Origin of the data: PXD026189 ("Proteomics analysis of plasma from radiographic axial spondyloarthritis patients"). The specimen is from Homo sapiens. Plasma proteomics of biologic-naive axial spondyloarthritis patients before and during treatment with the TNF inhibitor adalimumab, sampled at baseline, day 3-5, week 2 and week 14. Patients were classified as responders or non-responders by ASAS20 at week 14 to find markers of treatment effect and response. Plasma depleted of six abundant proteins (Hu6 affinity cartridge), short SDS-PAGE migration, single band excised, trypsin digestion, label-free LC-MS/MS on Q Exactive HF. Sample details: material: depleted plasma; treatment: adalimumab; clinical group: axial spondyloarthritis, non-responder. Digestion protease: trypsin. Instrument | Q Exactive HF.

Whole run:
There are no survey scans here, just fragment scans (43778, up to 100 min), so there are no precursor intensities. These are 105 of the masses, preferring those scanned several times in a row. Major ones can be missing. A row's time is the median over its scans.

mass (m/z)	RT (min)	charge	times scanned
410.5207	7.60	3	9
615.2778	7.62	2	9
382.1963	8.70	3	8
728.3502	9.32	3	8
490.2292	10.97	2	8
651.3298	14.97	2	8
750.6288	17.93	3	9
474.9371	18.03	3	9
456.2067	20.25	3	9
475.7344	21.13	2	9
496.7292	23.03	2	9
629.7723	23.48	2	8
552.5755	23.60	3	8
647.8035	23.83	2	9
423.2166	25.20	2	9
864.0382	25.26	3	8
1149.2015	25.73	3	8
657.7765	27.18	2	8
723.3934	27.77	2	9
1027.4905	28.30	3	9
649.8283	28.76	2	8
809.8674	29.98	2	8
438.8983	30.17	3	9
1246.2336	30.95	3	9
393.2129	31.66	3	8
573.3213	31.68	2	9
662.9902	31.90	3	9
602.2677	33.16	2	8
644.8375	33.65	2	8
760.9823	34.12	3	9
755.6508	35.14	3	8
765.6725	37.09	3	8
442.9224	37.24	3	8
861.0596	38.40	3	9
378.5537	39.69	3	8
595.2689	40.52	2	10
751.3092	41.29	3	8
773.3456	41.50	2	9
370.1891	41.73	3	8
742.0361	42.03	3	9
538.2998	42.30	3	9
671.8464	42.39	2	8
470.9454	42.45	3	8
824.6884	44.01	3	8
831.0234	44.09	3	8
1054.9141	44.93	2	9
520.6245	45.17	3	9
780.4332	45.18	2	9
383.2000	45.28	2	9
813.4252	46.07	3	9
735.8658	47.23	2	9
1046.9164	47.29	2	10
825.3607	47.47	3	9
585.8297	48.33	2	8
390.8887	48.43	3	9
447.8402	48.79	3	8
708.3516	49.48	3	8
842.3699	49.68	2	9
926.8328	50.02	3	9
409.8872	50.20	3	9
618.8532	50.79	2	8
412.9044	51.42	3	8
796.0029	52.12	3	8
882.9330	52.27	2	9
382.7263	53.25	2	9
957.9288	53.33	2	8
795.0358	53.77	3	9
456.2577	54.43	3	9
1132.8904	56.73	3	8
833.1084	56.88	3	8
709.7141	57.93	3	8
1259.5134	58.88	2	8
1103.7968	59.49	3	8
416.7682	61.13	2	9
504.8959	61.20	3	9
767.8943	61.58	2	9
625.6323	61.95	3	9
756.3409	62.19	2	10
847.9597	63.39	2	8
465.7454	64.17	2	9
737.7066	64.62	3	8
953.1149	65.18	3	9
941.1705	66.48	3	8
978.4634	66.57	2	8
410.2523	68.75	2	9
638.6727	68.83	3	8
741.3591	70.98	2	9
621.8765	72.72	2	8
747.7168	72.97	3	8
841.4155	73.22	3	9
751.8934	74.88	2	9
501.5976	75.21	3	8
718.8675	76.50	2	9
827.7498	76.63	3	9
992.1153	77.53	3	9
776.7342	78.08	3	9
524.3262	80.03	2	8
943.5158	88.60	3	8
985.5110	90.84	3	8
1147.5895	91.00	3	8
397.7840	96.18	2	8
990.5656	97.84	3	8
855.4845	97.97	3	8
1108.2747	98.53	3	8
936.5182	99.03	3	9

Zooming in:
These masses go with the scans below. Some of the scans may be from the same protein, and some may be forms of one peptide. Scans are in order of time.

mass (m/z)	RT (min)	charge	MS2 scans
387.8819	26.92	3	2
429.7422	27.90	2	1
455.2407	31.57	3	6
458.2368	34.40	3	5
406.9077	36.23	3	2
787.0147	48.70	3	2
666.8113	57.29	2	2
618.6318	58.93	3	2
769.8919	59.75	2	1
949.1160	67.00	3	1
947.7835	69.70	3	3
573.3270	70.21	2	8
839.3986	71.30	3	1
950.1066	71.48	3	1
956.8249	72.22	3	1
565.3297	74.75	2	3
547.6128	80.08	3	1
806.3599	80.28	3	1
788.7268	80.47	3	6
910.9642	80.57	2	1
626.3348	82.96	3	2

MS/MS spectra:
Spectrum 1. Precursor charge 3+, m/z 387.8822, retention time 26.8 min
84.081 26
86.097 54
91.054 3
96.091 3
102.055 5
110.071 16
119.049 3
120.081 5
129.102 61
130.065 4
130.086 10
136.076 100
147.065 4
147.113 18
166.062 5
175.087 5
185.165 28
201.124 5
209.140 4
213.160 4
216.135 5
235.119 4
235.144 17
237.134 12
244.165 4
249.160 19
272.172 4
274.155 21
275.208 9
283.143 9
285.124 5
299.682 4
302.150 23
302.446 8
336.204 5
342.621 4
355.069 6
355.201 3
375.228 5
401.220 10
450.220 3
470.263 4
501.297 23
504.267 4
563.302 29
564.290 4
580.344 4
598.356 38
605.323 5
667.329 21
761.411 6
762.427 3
Annotation:
immonium K-NH3: 84.081
immonium E: 102.055
y1-H2O: 129.102
y1-NH3: 130.086
immonium Y: 136.076
y1: 147.113
a2: 274.155
y2: 275.208
y5(2+): 299.682
b2: 302.150
internal PEK: 355.201
b3: 401.220
y5-H2O: 580.344
y5: 598.356
Candidate: VW(ox)VYPPEKK
Assignment confidence: 0.75
Other candidates: none found
Source protein: Hemopexin (HPX, P02790), if the peptide is right

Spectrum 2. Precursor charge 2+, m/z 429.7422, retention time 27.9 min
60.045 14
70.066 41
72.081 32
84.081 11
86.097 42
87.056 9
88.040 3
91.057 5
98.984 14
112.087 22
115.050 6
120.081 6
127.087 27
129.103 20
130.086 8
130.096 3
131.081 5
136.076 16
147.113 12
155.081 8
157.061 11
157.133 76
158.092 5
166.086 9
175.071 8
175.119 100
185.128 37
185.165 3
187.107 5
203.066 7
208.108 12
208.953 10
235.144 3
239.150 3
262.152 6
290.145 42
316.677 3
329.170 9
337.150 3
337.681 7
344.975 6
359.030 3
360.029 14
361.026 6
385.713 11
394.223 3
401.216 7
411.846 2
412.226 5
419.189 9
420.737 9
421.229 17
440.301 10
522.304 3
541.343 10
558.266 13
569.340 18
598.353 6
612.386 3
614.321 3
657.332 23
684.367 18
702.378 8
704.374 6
Annotation:
immonium V: 72.081
immonium L/I: 86.097
immonium D: 88.040
immonium R-NH3: 112.087
a2: 157.133
y1-NH3: 158.092
y1: 175.119
b2: 185.128
y2: 290.145
y5-NH3(2+): 329.170
y5(2+): 337.681
y6-NH3(2+): 385.713
y6(2+): 394.223
y3: 419.189
prec-H2O(2+): 420.737
prec-NH3(2+): 421.229
b4: 440.301
a5: 541.343
y4-NH3: 558.266
b5: 569.340
y5-NH3: 657.332
b6: 684.367
Candidate: ALVREDR
Assignment confidence: 0.95
Other candidates: none found
Source protein: Alpha-1B-glycoprotein (A1BG, P04217)

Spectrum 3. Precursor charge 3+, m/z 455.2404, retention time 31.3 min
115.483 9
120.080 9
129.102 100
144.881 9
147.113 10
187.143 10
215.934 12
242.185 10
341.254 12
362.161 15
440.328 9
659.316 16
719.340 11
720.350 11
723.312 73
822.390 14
Annotation:
y1-H2O: 129.102
y1: 147.113
b3: 341.254
y5(2+): 362.161
b4: 440.328
y5-CH4SO: 659.316
y5: 723.312
Candidate: KVLVSGGHM(ox)EYK
Assignment confidence: 0.90
Other candidates: none found
Source protein: Inhibitor of Bruton tyrosine kinase (IBTK, Q9P2D0)

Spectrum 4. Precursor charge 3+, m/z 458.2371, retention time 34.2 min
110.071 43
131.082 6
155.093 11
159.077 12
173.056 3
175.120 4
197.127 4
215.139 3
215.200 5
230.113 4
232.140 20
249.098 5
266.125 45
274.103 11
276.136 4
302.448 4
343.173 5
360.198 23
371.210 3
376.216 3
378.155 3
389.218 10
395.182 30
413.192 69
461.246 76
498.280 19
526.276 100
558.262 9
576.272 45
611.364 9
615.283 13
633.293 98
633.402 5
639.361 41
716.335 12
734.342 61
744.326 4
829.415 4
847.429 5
Annotation:
immonium H: 110.071
internal TG-CO: 131.082
internal TG: 159.077
internal GD: 173.056
y1: 175.120
internal LT-H2O: 197.127
internal LT: 215.139
internal TQ: 230.113
y2: 232.140
b2-NH3: 249.098
b2: 266.125
internal TGD: 274.103
internal QF: 276.136
y3-NH3: 343.173
y3: 360.198
internal QFL: 389.218
b3-H2O: 395.182
b3: 413.192
y4: 461.246
a4: 498.280
b4: 526.276
y5-H2O: 558.262
y5: 576.272
a5: 611.364
y6-H2O: 615.283
y6: 633.293
b5: 639.361
y7-H2O: 716.335
y7: 734.342
y8-H2O: 829.415
y8: 847.429
Candidate: HQFLLTGDTQGR
Assignment confidence: 0.99
Other candidates: none found
Source protein: Alpha-1B-glycoprotein (A1BG, P04217)

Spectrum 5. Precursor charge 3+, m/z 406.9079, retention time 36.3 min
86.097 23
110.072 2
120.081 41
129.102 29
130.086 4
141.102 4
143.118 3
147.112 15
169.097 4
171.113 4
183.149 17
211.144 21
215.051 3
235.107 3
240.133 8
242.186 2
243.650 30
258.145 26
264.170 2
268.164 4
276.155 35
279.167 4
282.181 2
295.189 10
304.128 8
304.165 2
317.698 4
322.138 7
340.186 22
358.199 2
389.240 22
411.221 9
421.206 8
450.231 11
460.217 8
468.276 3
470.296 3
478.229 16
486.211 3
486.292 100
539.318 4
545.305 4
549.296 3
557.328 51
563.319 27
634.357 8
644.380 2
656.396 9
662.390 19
Annotation:
immonium L/I: 86.097
immonium F: 120.081
y1-H2O: 129.102
y1-NH3: 130.086
internal AP-CO: 141.102
internal VA-CO: 143.118
y1: 147.112
internal AP: 169.097
internal VA: 171.113
internal PL-CO: 183.149
internal PL: 211.144
internal SF: 235.107
b2: 242.186
y4(2+): 243.650
y2-H2O: 258.145
internal VAP: 268.164
y2: 276.155
y5(2+): 279.167
internal APL: 282.181
internal SSF-H2O: 304.128
internal SSF: 322.138
internal PLE: 340.186
y3: 389.240
internal APLE: 411.221
internal SSFV: 421.206
y4: 486.292
y5-H2O: 539.318
b5-H2O: 545.305
y5: 557.328
b5: 563.319
b6-H2O: 644.380
y6: 656.396
b6: 662.390
Candidate: IKSSFVAPLEK
Assignment confidence: 0.99
Other candidates: none found
Source protein: Pigment epithelium-derived factor (SERPINF1, P36955)

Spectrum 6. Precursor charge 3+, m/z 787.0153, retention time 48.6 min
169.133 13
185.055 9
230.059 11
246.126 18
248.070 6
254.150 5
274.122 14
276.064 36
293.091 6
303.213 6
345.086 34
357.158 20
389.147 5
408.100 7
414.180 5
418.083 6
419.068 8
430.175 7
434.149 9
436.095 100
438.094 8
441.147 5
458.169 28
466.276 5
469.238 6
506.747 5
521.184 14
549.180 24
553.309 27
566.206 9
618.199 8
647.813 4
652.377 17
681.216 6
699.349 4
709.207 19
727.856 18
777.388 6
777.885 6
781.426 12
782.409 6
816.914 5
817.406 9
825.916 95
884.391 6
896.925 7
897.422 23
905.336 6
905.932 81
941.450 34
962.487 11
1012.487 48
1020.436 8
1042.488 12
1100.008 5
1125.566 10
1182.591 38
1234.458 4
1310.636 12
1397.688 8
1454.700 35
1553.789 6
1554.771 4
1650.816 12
Annotation:
internal C(cam)I-CO: 246.126
a2: 248.070
internal PVG: 254.150
internal C(cam)I: 274.122
b2: 276.064
y2: 303.213
internal C(cam)PV: 357.158
internal DC(cam)I: 389.147
a3: 408.100
internal C(cam)PVG: 414.180
b3-H2O: 418.083
internal C(cam)IC(cam): 434.149
b3: 436.095
y3: 466.276
internal PVGSQ: 469.238
y8(2+): 506.747
a4: 521.184
b4: 549.180
y4: 553.309
y5: 652.377
a5: 681.216
y12(2+): 699.349
b5: 709.207
y13(2+): 727.856
y14(2+): 777.388
y14(2+) iso1: 777.885
y6: 781.426
y15-H2O(2+): 816.914
y15-NH3(2+): 817.406
y15(2+): 825.916
y16-H2O(2+): 896.925
y16-NH3(2+): 897.422
b7: 905.336
y16(2+): 905.932
y7: 941.450
y17(2+): 962.487
y8: 1012.487
y18(2+): 1042.488
y19(2+): 1100.008
y9: 1125.566
y10: 1182.591
b11: 1234.458
y11: 1310.636
y12: 1397.688
y13: 1454.700
y14: 1553.789
y15: 1650.816
Candidate: C(cam)DC(cam)IC(cam)PVGSQGLAC(cam)EVSYRK
Assignment confidence: 0.99
Other candidates: none found
Source protein: Complement component C8 beta chain (C8B, P07358)

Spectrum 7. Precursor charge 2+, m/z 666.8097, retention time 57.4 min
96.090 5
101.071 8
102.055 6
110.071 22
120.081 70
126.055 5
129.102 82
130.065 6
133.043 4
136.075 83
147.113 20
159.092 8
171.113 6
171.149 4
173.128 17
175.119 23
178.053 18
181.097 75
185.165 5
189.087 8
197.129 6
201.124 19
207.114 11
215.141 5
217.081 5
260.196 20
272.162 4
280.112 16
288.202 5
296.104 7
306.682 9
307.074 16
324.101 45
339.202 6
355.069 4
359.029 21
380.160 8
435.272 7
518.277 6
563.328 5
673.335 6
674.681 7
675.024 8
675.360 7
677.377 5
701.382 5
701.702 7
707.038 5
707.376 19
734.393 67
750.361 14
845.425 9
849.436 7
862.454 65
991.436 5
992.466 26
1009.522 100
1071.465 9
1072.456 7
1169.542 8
Annotation:
immonium Q: 101.071
immonium F: 120.081
immonium C(cam): 133.043
immonium Y: 136.075
y1: 175.119
y2: 288.202
a2: 296.104
b2: 324.101
y3: 435.272
y4: 563.328
y5: 677.377
y6: 734.393
y7-NH3: 845.425
y7: 862.454
y8: 1009.522
y9: 1169.542
Candidate: YC(cam)FQGNQFLR
Assignment confidence: 0.99
Other candidates: none found
Source protein: Hemopexin (HPX, P02790)

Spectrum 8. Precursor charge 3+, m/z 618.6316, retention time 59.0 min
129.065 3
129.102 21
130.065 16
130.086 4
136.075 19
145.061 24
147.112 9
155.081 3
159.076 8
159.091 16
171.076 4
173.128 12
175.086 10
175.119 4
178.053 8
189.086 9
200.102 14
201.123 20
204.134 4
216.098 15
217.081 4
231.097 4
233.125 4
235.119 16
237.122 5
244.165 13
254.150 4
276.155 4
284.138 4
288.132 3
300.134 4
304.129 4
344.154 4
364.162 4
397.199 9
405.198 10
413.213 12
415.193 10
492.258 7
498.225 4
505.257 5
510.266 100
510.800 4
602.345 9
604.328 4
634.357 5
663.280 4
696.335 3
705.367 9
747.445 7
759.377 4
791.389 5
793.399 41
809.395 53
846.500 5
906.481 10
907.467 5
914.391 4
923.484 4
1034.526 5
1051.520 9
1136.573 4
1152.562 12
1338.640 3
Annotation:
internal GA: 129.065
y1-H2O: 129.102
y1-NH3: 130.086
b2: 145.061
y1: 147.112
immonium W: 159.091
internal AQ: 200.102
b3: 216.098
internal TE: 231.097
internal PH: 235.119
y2: 276.155
internal TW: 288.132
internal PW(ox): 300.134
b4: 344.154
internal PHE: 364.162
y6(2+): 405.198
y3: 413.213
b5: 415.193
y4-H2O: 492.258
b6-H2O: 498.225
y4: 510.266
y6-H2O: 791.389
y6: 809.395
b9-H2O: 914.391
y8: 1051.520
y9: 1152.562
y10: 1338.640
Candidate: SGAQATWTELPW(ox)PHEK
Assignment confidence: 0.40
Other candidates: SGAQATWTELP(ox)WPHEK (confidence 0.20); SGAQATW(ox)TELPWPHEK (confidence 0.15)
Localization is not certain.
Source protein: Hemopexin (HPX, P02790), if the peptide is right

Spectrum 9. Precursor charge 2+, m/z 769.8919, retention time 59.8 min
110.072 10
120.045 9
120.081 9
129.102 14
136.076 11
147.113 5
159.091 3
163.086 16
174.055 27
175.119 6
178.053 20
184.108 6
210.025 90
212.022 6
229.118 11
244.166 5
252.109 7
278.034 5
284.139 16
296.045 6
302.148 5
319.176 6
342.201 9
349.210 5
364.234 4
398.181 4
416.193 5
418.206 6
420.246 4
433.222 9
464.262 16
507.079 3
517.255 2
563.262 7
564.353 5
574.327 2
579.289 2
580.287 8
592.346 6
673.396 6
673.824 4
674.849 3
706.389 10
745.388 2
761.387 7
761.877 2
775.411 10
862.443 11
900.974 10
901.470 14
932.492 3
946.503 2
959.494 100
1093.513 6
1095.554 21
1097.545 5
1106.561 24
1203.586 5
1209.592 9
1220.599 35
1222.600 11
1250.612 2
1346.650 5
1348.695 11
Annotation:
immonium F: 120.081
immonium W: 159.091
a1: 163.086
y1: 175.119
b2-NH3: 302.148
b2: 319.176
b3-NH3: 416.193
b3: 433.222
y4: 464.262
b4-NH3: 563.262
y5: 579.289
b4: 580.287
b12-H2O(2+): 673.824
y12(2+): 674.849
prec-NH3(2+): 761.387
y7: 775.411
y8: 862.443
y9: 959.494
y10: 1106.561
y11-NH3: 1203.586
y11: 1220.599
b12-H2O: 1346.650
y12: 1348.695
Candidate: W(kyn)KNFPSPVDAAFR
Assignment confidence: 0.90
Other candidates: none found
Source protein: Hemopexin (HPX, P02790)

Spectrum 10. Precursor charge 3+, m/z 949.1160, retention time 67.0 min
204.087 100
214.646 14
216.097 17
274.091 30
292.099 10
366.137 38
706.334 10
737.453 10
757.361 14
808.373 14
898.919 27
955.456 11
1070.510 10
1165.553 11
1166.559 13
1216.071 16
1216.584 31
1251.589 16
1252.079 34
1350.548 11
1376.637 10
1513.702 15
Annotation:
b3: 216.097
y13(2+): 757.361
y7: 808.373
y15(2+): 898.919
y16(2+): 955.456
y18(2+): 1070.510
y19(2+): 1165.553
y20(2+): 1216.071
y21(2+): 1251.589
y13: 1513.702
Candidate: SGAQATW(kyn)TELPWPHEKVDGALC(cam)MEK
Assignment confidence: 0.40
Other candidates: none found
Source protein: Hemopexin (HPX, P02790), if the peptide is right

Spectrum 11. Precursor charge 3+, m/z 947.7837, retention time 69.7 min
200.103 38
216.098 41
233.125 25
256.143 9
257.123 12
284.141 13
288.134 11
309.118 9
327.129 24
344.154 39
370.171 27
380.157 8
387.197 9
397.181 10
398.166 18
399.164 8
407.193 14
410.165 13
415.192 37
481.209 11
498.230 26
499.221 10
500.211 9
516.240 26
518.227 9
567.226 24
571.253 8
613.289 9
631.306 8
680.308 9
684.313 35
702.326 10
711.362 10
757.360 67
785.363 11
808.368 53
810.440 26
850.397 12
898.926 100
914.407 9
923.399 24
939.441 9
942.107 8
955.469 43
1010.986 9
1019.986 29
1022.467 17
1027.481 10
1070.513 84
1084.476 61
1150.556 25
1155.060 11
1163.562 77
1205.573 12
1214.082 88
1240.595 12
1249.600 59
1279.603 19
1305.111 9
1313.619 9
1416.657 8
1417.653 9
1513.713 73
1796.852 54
Annotation:
internal AQ: 200.103
b3: 216.098
internal PW-CO: 256.143
internal GAQ: 257.123
internal PW: 284.141
internal TW: 288.134
b4-NH3: 327.129
b4: 344.154
a5: 387.197
b5-H2O: 397.181
b5-NH3: 398.166
y3: 407.193
b5: 415.192
b6-H2O: 498.230
b6-NH3: 499.221
b6: 516.240
internal TWTE: 518.227
y4: 567.226
y11-H2O(2+): 631.306
y5: 680.308
b7-H2O: 684.313
b7: 702.326
y13(2+): 757.360
b8-H2O: 785.363
y7: 808.368
y14(2+): 850.397
y15(2+): 898.926
b9-H2O: 914.407
y8: 923.399
prec-NH3(3+): 942.107
y16(2+): 955.469
y17-H2O(2+): 1010.986
y17(2+): 1019.986
y9: 1022.467
b10-H2O: 1027.481
y18(2+): 1070.513
y10: 1150.556
y19(2+): 1163.562
y20-NH3(2+): 1205.573
y20(2+): 1214.082
y21-H2O(2+): 1240.595
y21(2+): 1249.600
y11: 1279.603
y22-NH3(2+): 1305.111
y22(2+): 1313.619
y12: 1416.657
y12 iso1: 1417.653
y13: 1513.713
y15: 1796.852
Candidate: SGAQATWTELPWPHEKVDGALC(cam)MEK
Assignment confidence: 0.99
Other candidates: none found
Source protein: Hemopexin (HPX, P02790)

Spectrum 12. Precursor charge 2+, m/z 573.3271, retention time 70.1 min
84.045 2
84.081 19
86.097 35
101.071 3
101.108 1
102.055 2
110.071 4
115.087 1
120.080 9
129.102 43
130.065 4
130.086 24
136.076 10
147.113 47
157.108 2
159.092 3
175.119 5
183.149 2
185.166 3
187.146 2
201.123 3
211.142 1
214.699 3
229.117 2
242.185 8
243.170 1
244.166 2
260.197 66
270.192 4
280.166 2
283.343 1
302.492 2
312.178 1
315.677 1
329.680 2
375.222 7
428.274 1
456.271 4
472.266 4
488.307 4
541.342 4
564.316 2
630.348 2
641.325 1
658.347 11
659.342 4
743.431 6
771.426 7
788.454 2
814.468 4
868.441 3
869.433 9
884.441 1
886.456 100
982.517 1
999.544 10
Annotation:
immonium K-NH3: 84.081
immonium L/I: 86.097
immonium K: 101.108
y1-H2O: 129.102
y1-NH3: 130.086
y1: 147.113
immonium W: 159.092
internal LD-CO: 201.123
internal LD: 229.117
y2-H2O: 242.185
y2-NH3: 243.170
y2: 260.197
b2: 270.192
b4(2+): 329.680
y3: 375.222
a3: 428.274
b3: 456.271
y4: 488.307
prec-H2O(2+): 564.316
a4: 630.348
b4-NH3: 641.325
b4: 658.347
a5: 743.431
b5: 771.426
b6-H2O: 868.441
b6-NH3: 869.433
b6: 886.456
b7-NH3: 982.517
b7: 999.544
Candidate: RLWW(ox)LDLK
Assignment confidence: 0.50
Other candidates: RLW(ox)WLDLK (confidence 0.25)
Localization is not certain.
Source protein: Hemopexin (HPX, P02790), if the peptide is right

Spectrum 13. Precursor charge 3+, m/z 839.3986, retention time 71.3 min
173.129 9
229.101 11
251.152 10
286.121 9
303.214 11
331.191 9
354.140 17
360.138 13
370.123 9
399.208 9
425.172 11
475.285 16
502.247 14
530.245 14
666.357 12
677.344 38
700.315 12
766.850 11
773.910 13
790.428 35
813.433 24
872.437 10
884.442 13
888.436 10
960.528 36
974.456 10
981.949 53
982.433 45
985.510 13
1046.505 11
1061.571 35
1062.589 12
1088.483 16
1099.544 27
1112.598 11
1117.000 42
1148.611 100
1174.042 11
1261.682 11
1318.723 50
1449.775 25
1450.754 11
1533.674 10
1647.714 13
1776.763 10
Annotation:
y2: 303.214
y5: 666.357
y12(2+): 766.850
y6: 813.433
y16(2+): 981.949
y8: 985.510
y19(2+): 1088.483
y9: 1099.544
y20(2+): 1117.000
y13: 1647.714
y14: 1776.763
Candidate: GLLGGGVSVEDC(cam)C(cam)LNTAFAYQ(deam)KR
Assignment confidence: 0.95
Other candidates: none found
Source protein: Properdin (CFP, P27918)

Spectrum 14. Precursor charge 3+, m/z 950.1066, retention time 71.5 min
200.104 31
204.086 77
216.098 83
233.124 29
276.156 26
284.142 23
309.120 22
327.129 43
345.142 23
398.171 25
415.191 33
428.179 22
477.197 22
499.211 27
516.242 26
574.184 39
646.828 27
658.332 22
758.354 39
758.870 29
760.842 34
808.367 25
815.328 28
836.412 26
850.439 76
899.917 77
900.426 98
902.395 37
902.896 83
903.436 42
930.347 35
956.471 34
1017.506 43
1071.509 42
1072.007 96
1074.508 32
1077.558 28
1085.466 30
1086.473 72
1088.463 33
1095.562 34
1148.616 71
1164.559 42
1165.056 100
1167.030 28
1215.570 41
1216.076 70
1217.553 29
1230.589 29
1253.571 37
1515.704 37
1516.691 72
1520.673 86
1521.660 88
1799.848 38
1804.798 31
Annotation:
b3: 216.098
y2: 276.156
b4-NH3: 327.129
b5-NH3: 398.171
b5: 415.191
b6-NH3: 499.211
b6: 516.242
y4: 574.184
y13(2+): 760.842
y7: 815.328
y15(2+): 902.395
y8: 930.347
y19(2+): 1167.030
y20(2+): 1217.553
y13: 1520.673
Candidate: SGAQATWTELPWPHEKVDGALC(triox)M(ox)EK
Assignment confidence: 0.40
Other candidates: none found
Source protein: Hemopexin (HPX, P02790), if the peptide is right

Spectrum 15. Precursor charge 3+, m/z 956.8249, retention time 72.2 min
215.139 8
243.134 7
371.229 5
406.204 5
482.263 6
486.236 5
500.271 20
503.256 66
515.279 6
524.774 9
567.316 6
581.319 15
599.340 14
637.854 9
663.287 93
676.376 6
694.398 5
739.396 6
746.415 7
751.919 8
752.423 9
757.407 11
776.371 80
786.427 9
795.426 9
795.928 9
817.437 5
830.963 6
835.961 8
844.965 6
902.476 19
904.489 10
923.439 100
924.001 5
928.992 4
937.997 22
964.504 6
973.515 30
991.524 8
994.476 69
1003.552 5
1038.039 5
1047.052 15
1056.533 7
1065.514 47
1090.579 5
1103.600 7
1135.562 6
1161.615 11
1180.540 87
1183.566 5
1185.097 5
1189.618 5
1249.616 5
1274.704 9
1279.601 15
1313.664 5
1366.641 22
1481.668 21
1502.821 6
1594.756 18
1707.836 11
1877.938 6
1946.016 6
Annotation:
a2: 215.139
b2: 243.134
b3: 371.229
y4: 406.204
b4-H2O: 482.263
b4: 500.271
y5: 503.256
b10(2+): 524.774
b11(2+): 581.319
b5: 599.340
b12(2+): 637.854
y6: 663.287
b13(2+): 694.398
b7-H2O: 739.396
b14(2+): 751.919
b14(2+) iso1: 752.423
b7: 757.407
y7: 776.371
b15-H2O(2+): 786.427
b15(2+): 795.426
b15(2+) iso1: 795.928
b16-H2O(2+): 835.961
b16(2+): 844.965
b17(2+): 902.476
y8: 923.439
b18-H2O(2+): 928.992
b18(2+): 937.997
b19-H2O(2+): 964.504
b19(2+): 973.515
b9: 991.524
y9: 994.476
b20-H2O(2+): 1038.039
b20(2+): 1047.052
y20(2+): 1056.533
y10: 1065.514
b21(2+): 1103.600
y22(2+): 1135.562
b11: 1161.615
y11: 1180.540
y23(2+): 1185.097
y24(2+): 1249.616
b12: 1274.704
y12: 1279.601
y25(2+): 1313.664
y13: 1366.641
y14: 1481.668
b14: 1502.821
y15: 1594.756
y16: 1707.836
y18: 1877.938
b19: 1946.016
Candidate: LEKEVGTPHGIILDSVDAAFIC(cam)PGSSR
Assignment confidence: 0.99
Other candidates: none found
Source protein: Hemopexin (HPX, P02790)

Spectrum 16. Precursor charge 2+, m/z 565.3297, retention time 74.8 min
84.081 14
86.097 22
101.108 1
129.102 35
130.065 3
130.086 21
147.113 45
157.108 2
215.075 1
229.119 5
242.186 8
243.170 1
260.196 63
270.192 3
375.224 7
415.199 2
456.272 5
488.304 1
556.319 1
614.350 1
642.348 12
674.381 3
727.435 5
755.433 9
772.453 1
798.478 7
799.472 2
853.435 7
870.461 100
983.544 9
Annotation:
immonium K-NH3: 84.081
immonium L/I: 86.097
immonium K: 101.108
y1-H2O: 129.102
y1-NH3: 130.086
y1: 147.113
internal LD: 229.119
y2-H2O: 242.186
y2-NH3: 243.170
y2: 260.196
b2: 270.192
y3: 375.224
internal WLD: 415.199
b3: 456.272
y4: 488.304
prec-H2O(2+): 556.319
b4: 642.348
y5: 674.381
a5: 727.435
b5: 755.433
b6-NH3: 853.435
b6: 870.461
b7: 983.544
Candidate: RLWWLDLK
Assignment confidence: 0.99
Other candidates: none found
Source protein: Hemopexin (HPX, P02790)

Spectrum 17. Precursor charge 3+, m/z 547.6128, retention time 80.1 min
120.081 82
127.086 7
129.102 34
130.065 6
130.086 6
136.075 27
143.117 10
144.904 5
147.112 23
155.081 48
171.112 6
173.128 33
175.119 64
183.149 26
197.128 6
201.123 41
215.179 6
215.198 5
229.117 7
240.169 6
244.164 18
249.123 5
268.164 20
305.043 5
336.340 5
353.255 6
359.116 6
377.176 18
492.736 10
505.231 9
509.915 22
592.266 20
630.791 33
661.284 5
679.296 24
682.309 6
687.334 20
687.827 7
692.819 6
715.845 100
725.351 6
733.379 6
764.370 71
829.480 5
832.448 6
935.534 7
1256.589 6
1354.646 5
Annotation:
immonium F: 120.081
internal PG-CO: 127.086
internal GI-CO: 143.117
internal PG: 155.081
internal GI: 171.112
internal IS-CO: 173.128
y1: 175.119
a2: 183.149
internal IS: 201.123
a3: 240.169
b3: 268.164
y3: 377.176
y4: 505.231
y14(3+): 509.915
y5: 592.266
y11(2+): 630.791
y6-H2O: 661.284
y6: 679.296
y12(2+): 687.334
y13(2+): 715.845
y14(2+): 764.370
Candidate: IPGIFELGISSQSDR with a sodium ion in place of a proton (+21.982 Da); the site is not settled
Assignment confidence: 0.90
Other candidates: none found
Source protein: Complement component C8 beta chain (C8B, P07358)

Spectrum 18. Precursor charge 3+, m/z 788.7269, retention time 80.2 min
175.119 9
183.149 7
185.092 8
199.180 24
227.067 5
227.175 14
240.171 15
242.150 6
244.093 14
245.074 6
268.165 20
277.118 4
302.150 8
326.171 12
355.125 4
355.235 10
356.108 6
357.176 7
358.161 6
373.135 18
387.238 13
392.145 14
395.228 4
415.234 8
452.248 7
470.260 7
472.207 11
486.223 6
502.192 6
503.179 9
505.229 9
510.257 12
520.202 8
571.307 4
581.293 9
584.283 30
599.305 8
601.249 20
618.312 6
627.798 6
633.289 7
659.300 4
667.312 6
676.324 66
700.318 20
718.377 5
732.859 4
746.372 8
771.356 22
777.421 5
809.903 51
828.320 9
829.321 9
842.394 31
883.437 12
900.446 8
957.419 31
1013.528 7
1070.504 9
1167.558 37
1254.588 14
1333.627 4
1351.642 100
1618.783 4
Annotation:
y1: 175.119
internal PS: 185.092
a2: 199.180
b2: 227.175
internal LQ: 242.150
internal QD: 244.093
internal PGI: 268.165
internal EF: 277.118
internal FPG: 302.150
internal PLD: 326.171
internal QDE-H2O: 355.125
b3: 355.235
internal LQD: 357.176
internal QDE: 373.135
internal DEF: 392.145
internal IPSP: 395.228
internal FPGI: 415.234
b4-H2O: 452.248
b4: 470.260
y3: 472.207
internal LQDE: 486.223
internal PSPLD: 510.257
internal QDEF: 520.202
a5: 571.307
b5-H2O: 581.293
y10(2+): 584.283
b5: 599.305
y4: 601.249
y11(2+): 627.798
y12-H2O(2+): 667.312
y12(2+): 676.324
y5: 700.318
a6: 718.377
y13(2+): 732.859
b6: 746.372
y6: 771.356
y15(2+): 809.903
y7: 842.394
y16(2+): 883.437
b8: 900.446
y8: 957.419
b9: 1013.528
y9: 1070.504
y10: 1167.558
y11: 1254.588
y12-H2O: 1333.627
y12: 1351.642
Candidate: LLQDEFPGIPSPLDAAVEC(cam)HR
Assignment confidence: 0.99
Other candidates: none found
Source protein: Hemopexin (HPX, P02790)

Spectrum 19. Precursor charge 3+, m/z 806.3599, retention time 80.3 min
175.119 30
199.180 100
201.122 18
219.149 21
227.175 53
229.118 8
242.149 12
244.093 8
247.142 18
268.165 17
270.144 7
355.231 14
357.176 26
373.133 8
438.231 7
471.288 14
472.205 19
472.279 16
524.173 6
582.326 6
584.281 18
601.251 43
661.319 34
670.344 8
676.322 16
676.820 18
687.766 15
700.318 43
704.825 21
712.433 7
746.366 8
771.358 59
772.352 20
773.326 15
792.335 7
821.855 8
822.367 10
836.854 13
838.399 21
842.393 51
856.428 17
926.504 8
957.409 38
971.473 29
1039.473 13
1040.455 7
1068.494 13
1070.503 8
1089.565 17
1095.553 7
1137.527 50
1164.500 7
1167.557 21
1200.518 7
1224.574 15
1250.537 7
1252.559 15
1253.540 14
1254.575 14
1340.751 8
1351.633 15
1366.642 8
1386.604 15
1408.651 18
Relative to scan 18, this peptide measures about 52.90 Da heavier. Recurring here: scan 18's y7, y8, y9, y10, y10(2+), y11, y12 and y12(2+).
Annotation:
y1: 175.119
a2: 199.180
internal LD-CO: 201.122
b2: 227.175
internal LD: 229.118
internal LQ: 242.149
internal QD: 244.093
internal PGI: 268.165
b3: 355.231
internal LQD: 357.176
y3: 472.205
y10(2+): 584.281
y4: 601.251
y12(2+): 676.322
y12(2+) iso1: 676.820
y5: 700.318
y6: 771.358
y7: 842.393
y8: 957.409
y9: 1070.503
y10: 1167.557
b11: 1250.537
y11: 1254.575
y12: 1351.633
Candidate: LLQDEFPGIPSPLDAAVEC(cam)HR plus an iron(III) ion in place of three protons (+52.911 Da), site not determined
Assignment confidence: 0.90
Other candidates: none found
Source protein: Hemopexin (HPX, P02790)

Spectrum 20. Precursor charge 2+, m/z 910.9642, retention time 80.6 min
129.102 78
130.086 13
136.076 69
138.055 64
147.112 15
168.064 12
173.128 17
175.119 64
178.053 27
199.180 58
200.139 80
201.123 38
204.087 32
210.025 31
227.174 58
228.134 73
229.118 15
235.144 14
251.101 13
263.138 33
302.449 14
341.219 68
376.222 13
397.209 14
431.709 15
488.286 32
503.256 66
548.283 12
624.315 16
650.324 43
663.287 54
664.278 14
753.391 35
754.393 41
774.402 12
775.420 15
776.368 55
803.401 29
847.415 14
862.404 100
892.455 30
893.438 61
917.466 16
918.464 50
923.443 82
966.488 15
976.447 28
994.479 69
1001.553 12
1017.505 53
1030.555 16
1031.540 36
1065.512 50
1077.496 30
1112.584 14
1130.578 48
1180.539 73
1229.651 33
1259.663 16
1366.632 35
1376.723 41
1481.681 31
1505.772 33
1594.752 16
Relative to scan 15, the neutral mass is about 1047.54 Da lighter. Shared peaks include scan 15's y7, y8, y9, y10, y11, y13, y14 and y15.
Annotation:
y1: 175.119
a2: 199.180
b2: 227.174
y5: 503.256
y6: 663.287
y7: 776.368
y8: 923.443
y9-H2O: 976.447
y9: 994.479
y10: 1065.512
y11: 1180.539
y13: 1366.632
y14: 1481.681
y15: 1594.752
Candidate: IILDSVDAAFIC(cam)PGSSR
Assignment confidence: 0.99
Other candidates: none found
Source protein: Hemopexin (HPX, P02790)

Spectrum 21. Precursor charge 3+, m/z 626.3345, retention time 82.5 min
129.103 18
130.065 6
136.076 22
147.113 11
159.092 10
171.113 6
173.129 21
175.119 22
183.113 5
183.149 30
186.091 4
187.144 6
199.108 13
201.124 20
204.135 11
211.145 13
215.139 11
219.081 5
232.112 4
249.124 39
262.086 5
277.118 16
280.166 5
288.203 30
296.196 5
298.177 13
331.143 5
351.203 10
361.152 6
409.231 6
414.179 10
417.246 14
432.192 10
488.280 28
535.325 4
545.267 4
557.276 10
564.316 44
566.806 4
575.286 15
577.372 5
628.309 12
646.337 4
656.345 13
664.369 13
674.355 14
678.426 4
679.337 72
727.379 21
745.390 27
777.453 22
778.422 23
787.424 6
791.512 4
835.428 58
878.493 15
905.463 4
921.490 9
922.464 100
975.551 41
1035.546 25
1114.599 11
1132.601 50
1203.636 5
Annotation:
internal VA: 171.113
a2: 173.129
y1: 175.119
b2-H2O: 183.113
internal PL-CO: 183.149
internal TL-CO: 187.144
b2: 201.124
internal PL: 211.145
internal TL: 215.139
internal FQ(deam)-CO: 249.124
internal TC(cam): 262.086
internal FQ(deam): 277.118
internal PLS-H2O: 280.166
y2: 288.203
b3-H2O: 296.196
internal PLS: 298.177
internal C(cam)VA: 331.143
internal TC(cam)V: 361.152
y3: 417.246
internal TC(cam)VA: 432.192
b5-H2O: 557.276
y4: 564.316
y10(2+): 566.806
b5: 575.286
b6-H2O: 656.345
b6: 674.355
y5: 679.337
b7-H2O: 727.379
b7: 745.390
y7: 835.428
y8: 922.464
y9: 1035.546
y10-H2O: 1114.599
y10: 1132.601
y11: 1203.636
Candidate: VTLTC(cam)VAPLSGVDFQ(deam)LR
Assignment confidence: 0.99
Other candidates: none found
Source protein: Alpha-1B-glycoprotein (A1BG, P04217)

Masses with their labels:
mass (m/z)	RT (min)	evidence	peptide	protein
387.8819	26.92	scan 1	VW(ox)VYPPEKK (uncertain)	HPX, if the peptide is right
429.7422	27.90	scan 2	ALVREDR	A1BG
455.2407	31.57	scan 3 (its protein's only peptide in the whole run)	KVLVSGGHM(ox)EYK	IBTK (rests on one peptide)
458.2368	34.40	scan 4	HQFLLTGDTQGR	A1BG
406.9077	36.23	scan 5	IKSSFVAPLEK	SERPINF1
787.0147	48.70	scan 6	C(cam)DC(cam)IC(cam)PVGSQGLAC(cam)EVSYRK	C8B
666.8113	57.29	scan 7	YC(cam)FQGNQFLR	HPX
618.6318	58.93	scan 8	SGAQATWTELPW(ox)PHEK (only a guess)	HPX, if the peptide is right
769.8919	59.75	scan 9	W(kyn)KNFPSPVDAAFR	HPX
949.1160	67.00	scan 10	SGAQATW(kyn)TELPWPHEKVDGALC(cam)MEK (only a guess)	HPX, if the peptide is right
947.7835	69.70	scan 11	SGAQATWTELPWPHEKVDGALC(cam)MEK	HPX
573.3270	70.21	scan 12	RLWW(ox)LDLK (only a guess)	HPX, if the peptide is right
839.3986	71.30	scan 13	GLLGGGVSVEDC(cam)C(cam)LNTAFAYQ(deam)KR	CFP
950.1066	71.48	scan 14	SGAQATWTELPWPHEKVDGALC(triox)M(ox)EK (only a guess)	HPX, if the peptide is right
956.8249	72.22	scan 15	LEKEVGTPHGIILDSVDAAFIC(cam)PGSSR	HPX
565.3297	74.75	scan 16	RLWWLDLK	HPX
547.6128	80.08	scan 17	IPGIFELGISSQSDR with a sodium ion in place of a proton (+21.982 Da) (unlocalised)	C8B
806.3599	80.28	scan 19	LLQDEFPGIPSPLDAAVEC(cam)HR plus an iron(III) ion in place of three protons (+52.911 Da), site not determined	HPX
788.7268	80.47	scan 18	LLQDEFPGIPSPLDAAVEC(cam)HR	HPX
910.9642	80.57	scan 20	IILDSVDAAFIC(cam)PGSSR	HPX
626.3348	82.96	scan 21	VTLTC(cam)VAPLSGVDFQ(deam)LR	A1BG

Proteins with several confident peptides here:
- Scans 2, 4 and 21: 3 peptides of Alpha-1B-glycoprotein (A1BG, P04217). These scans cover residues 79-90, 228-244 and 335-341 of its 495 residues.
- Scans 6 and 17: 2 peptides of Complement component C8 beta chain (C8B, P07358). These scans cover residues 260-274 and 521-540 of its 591 residues.
- Scans 7, 9, 11, 15, 16, 18, 19 and 20: 7 peptides of Hemopexin (HPX, P02790). These scans cover residues 90-102, 131-151, 199-208, 345-371 and 379-411 of its 462 residues. Scans 1, 8, 10, 12 and 14 may belong here too.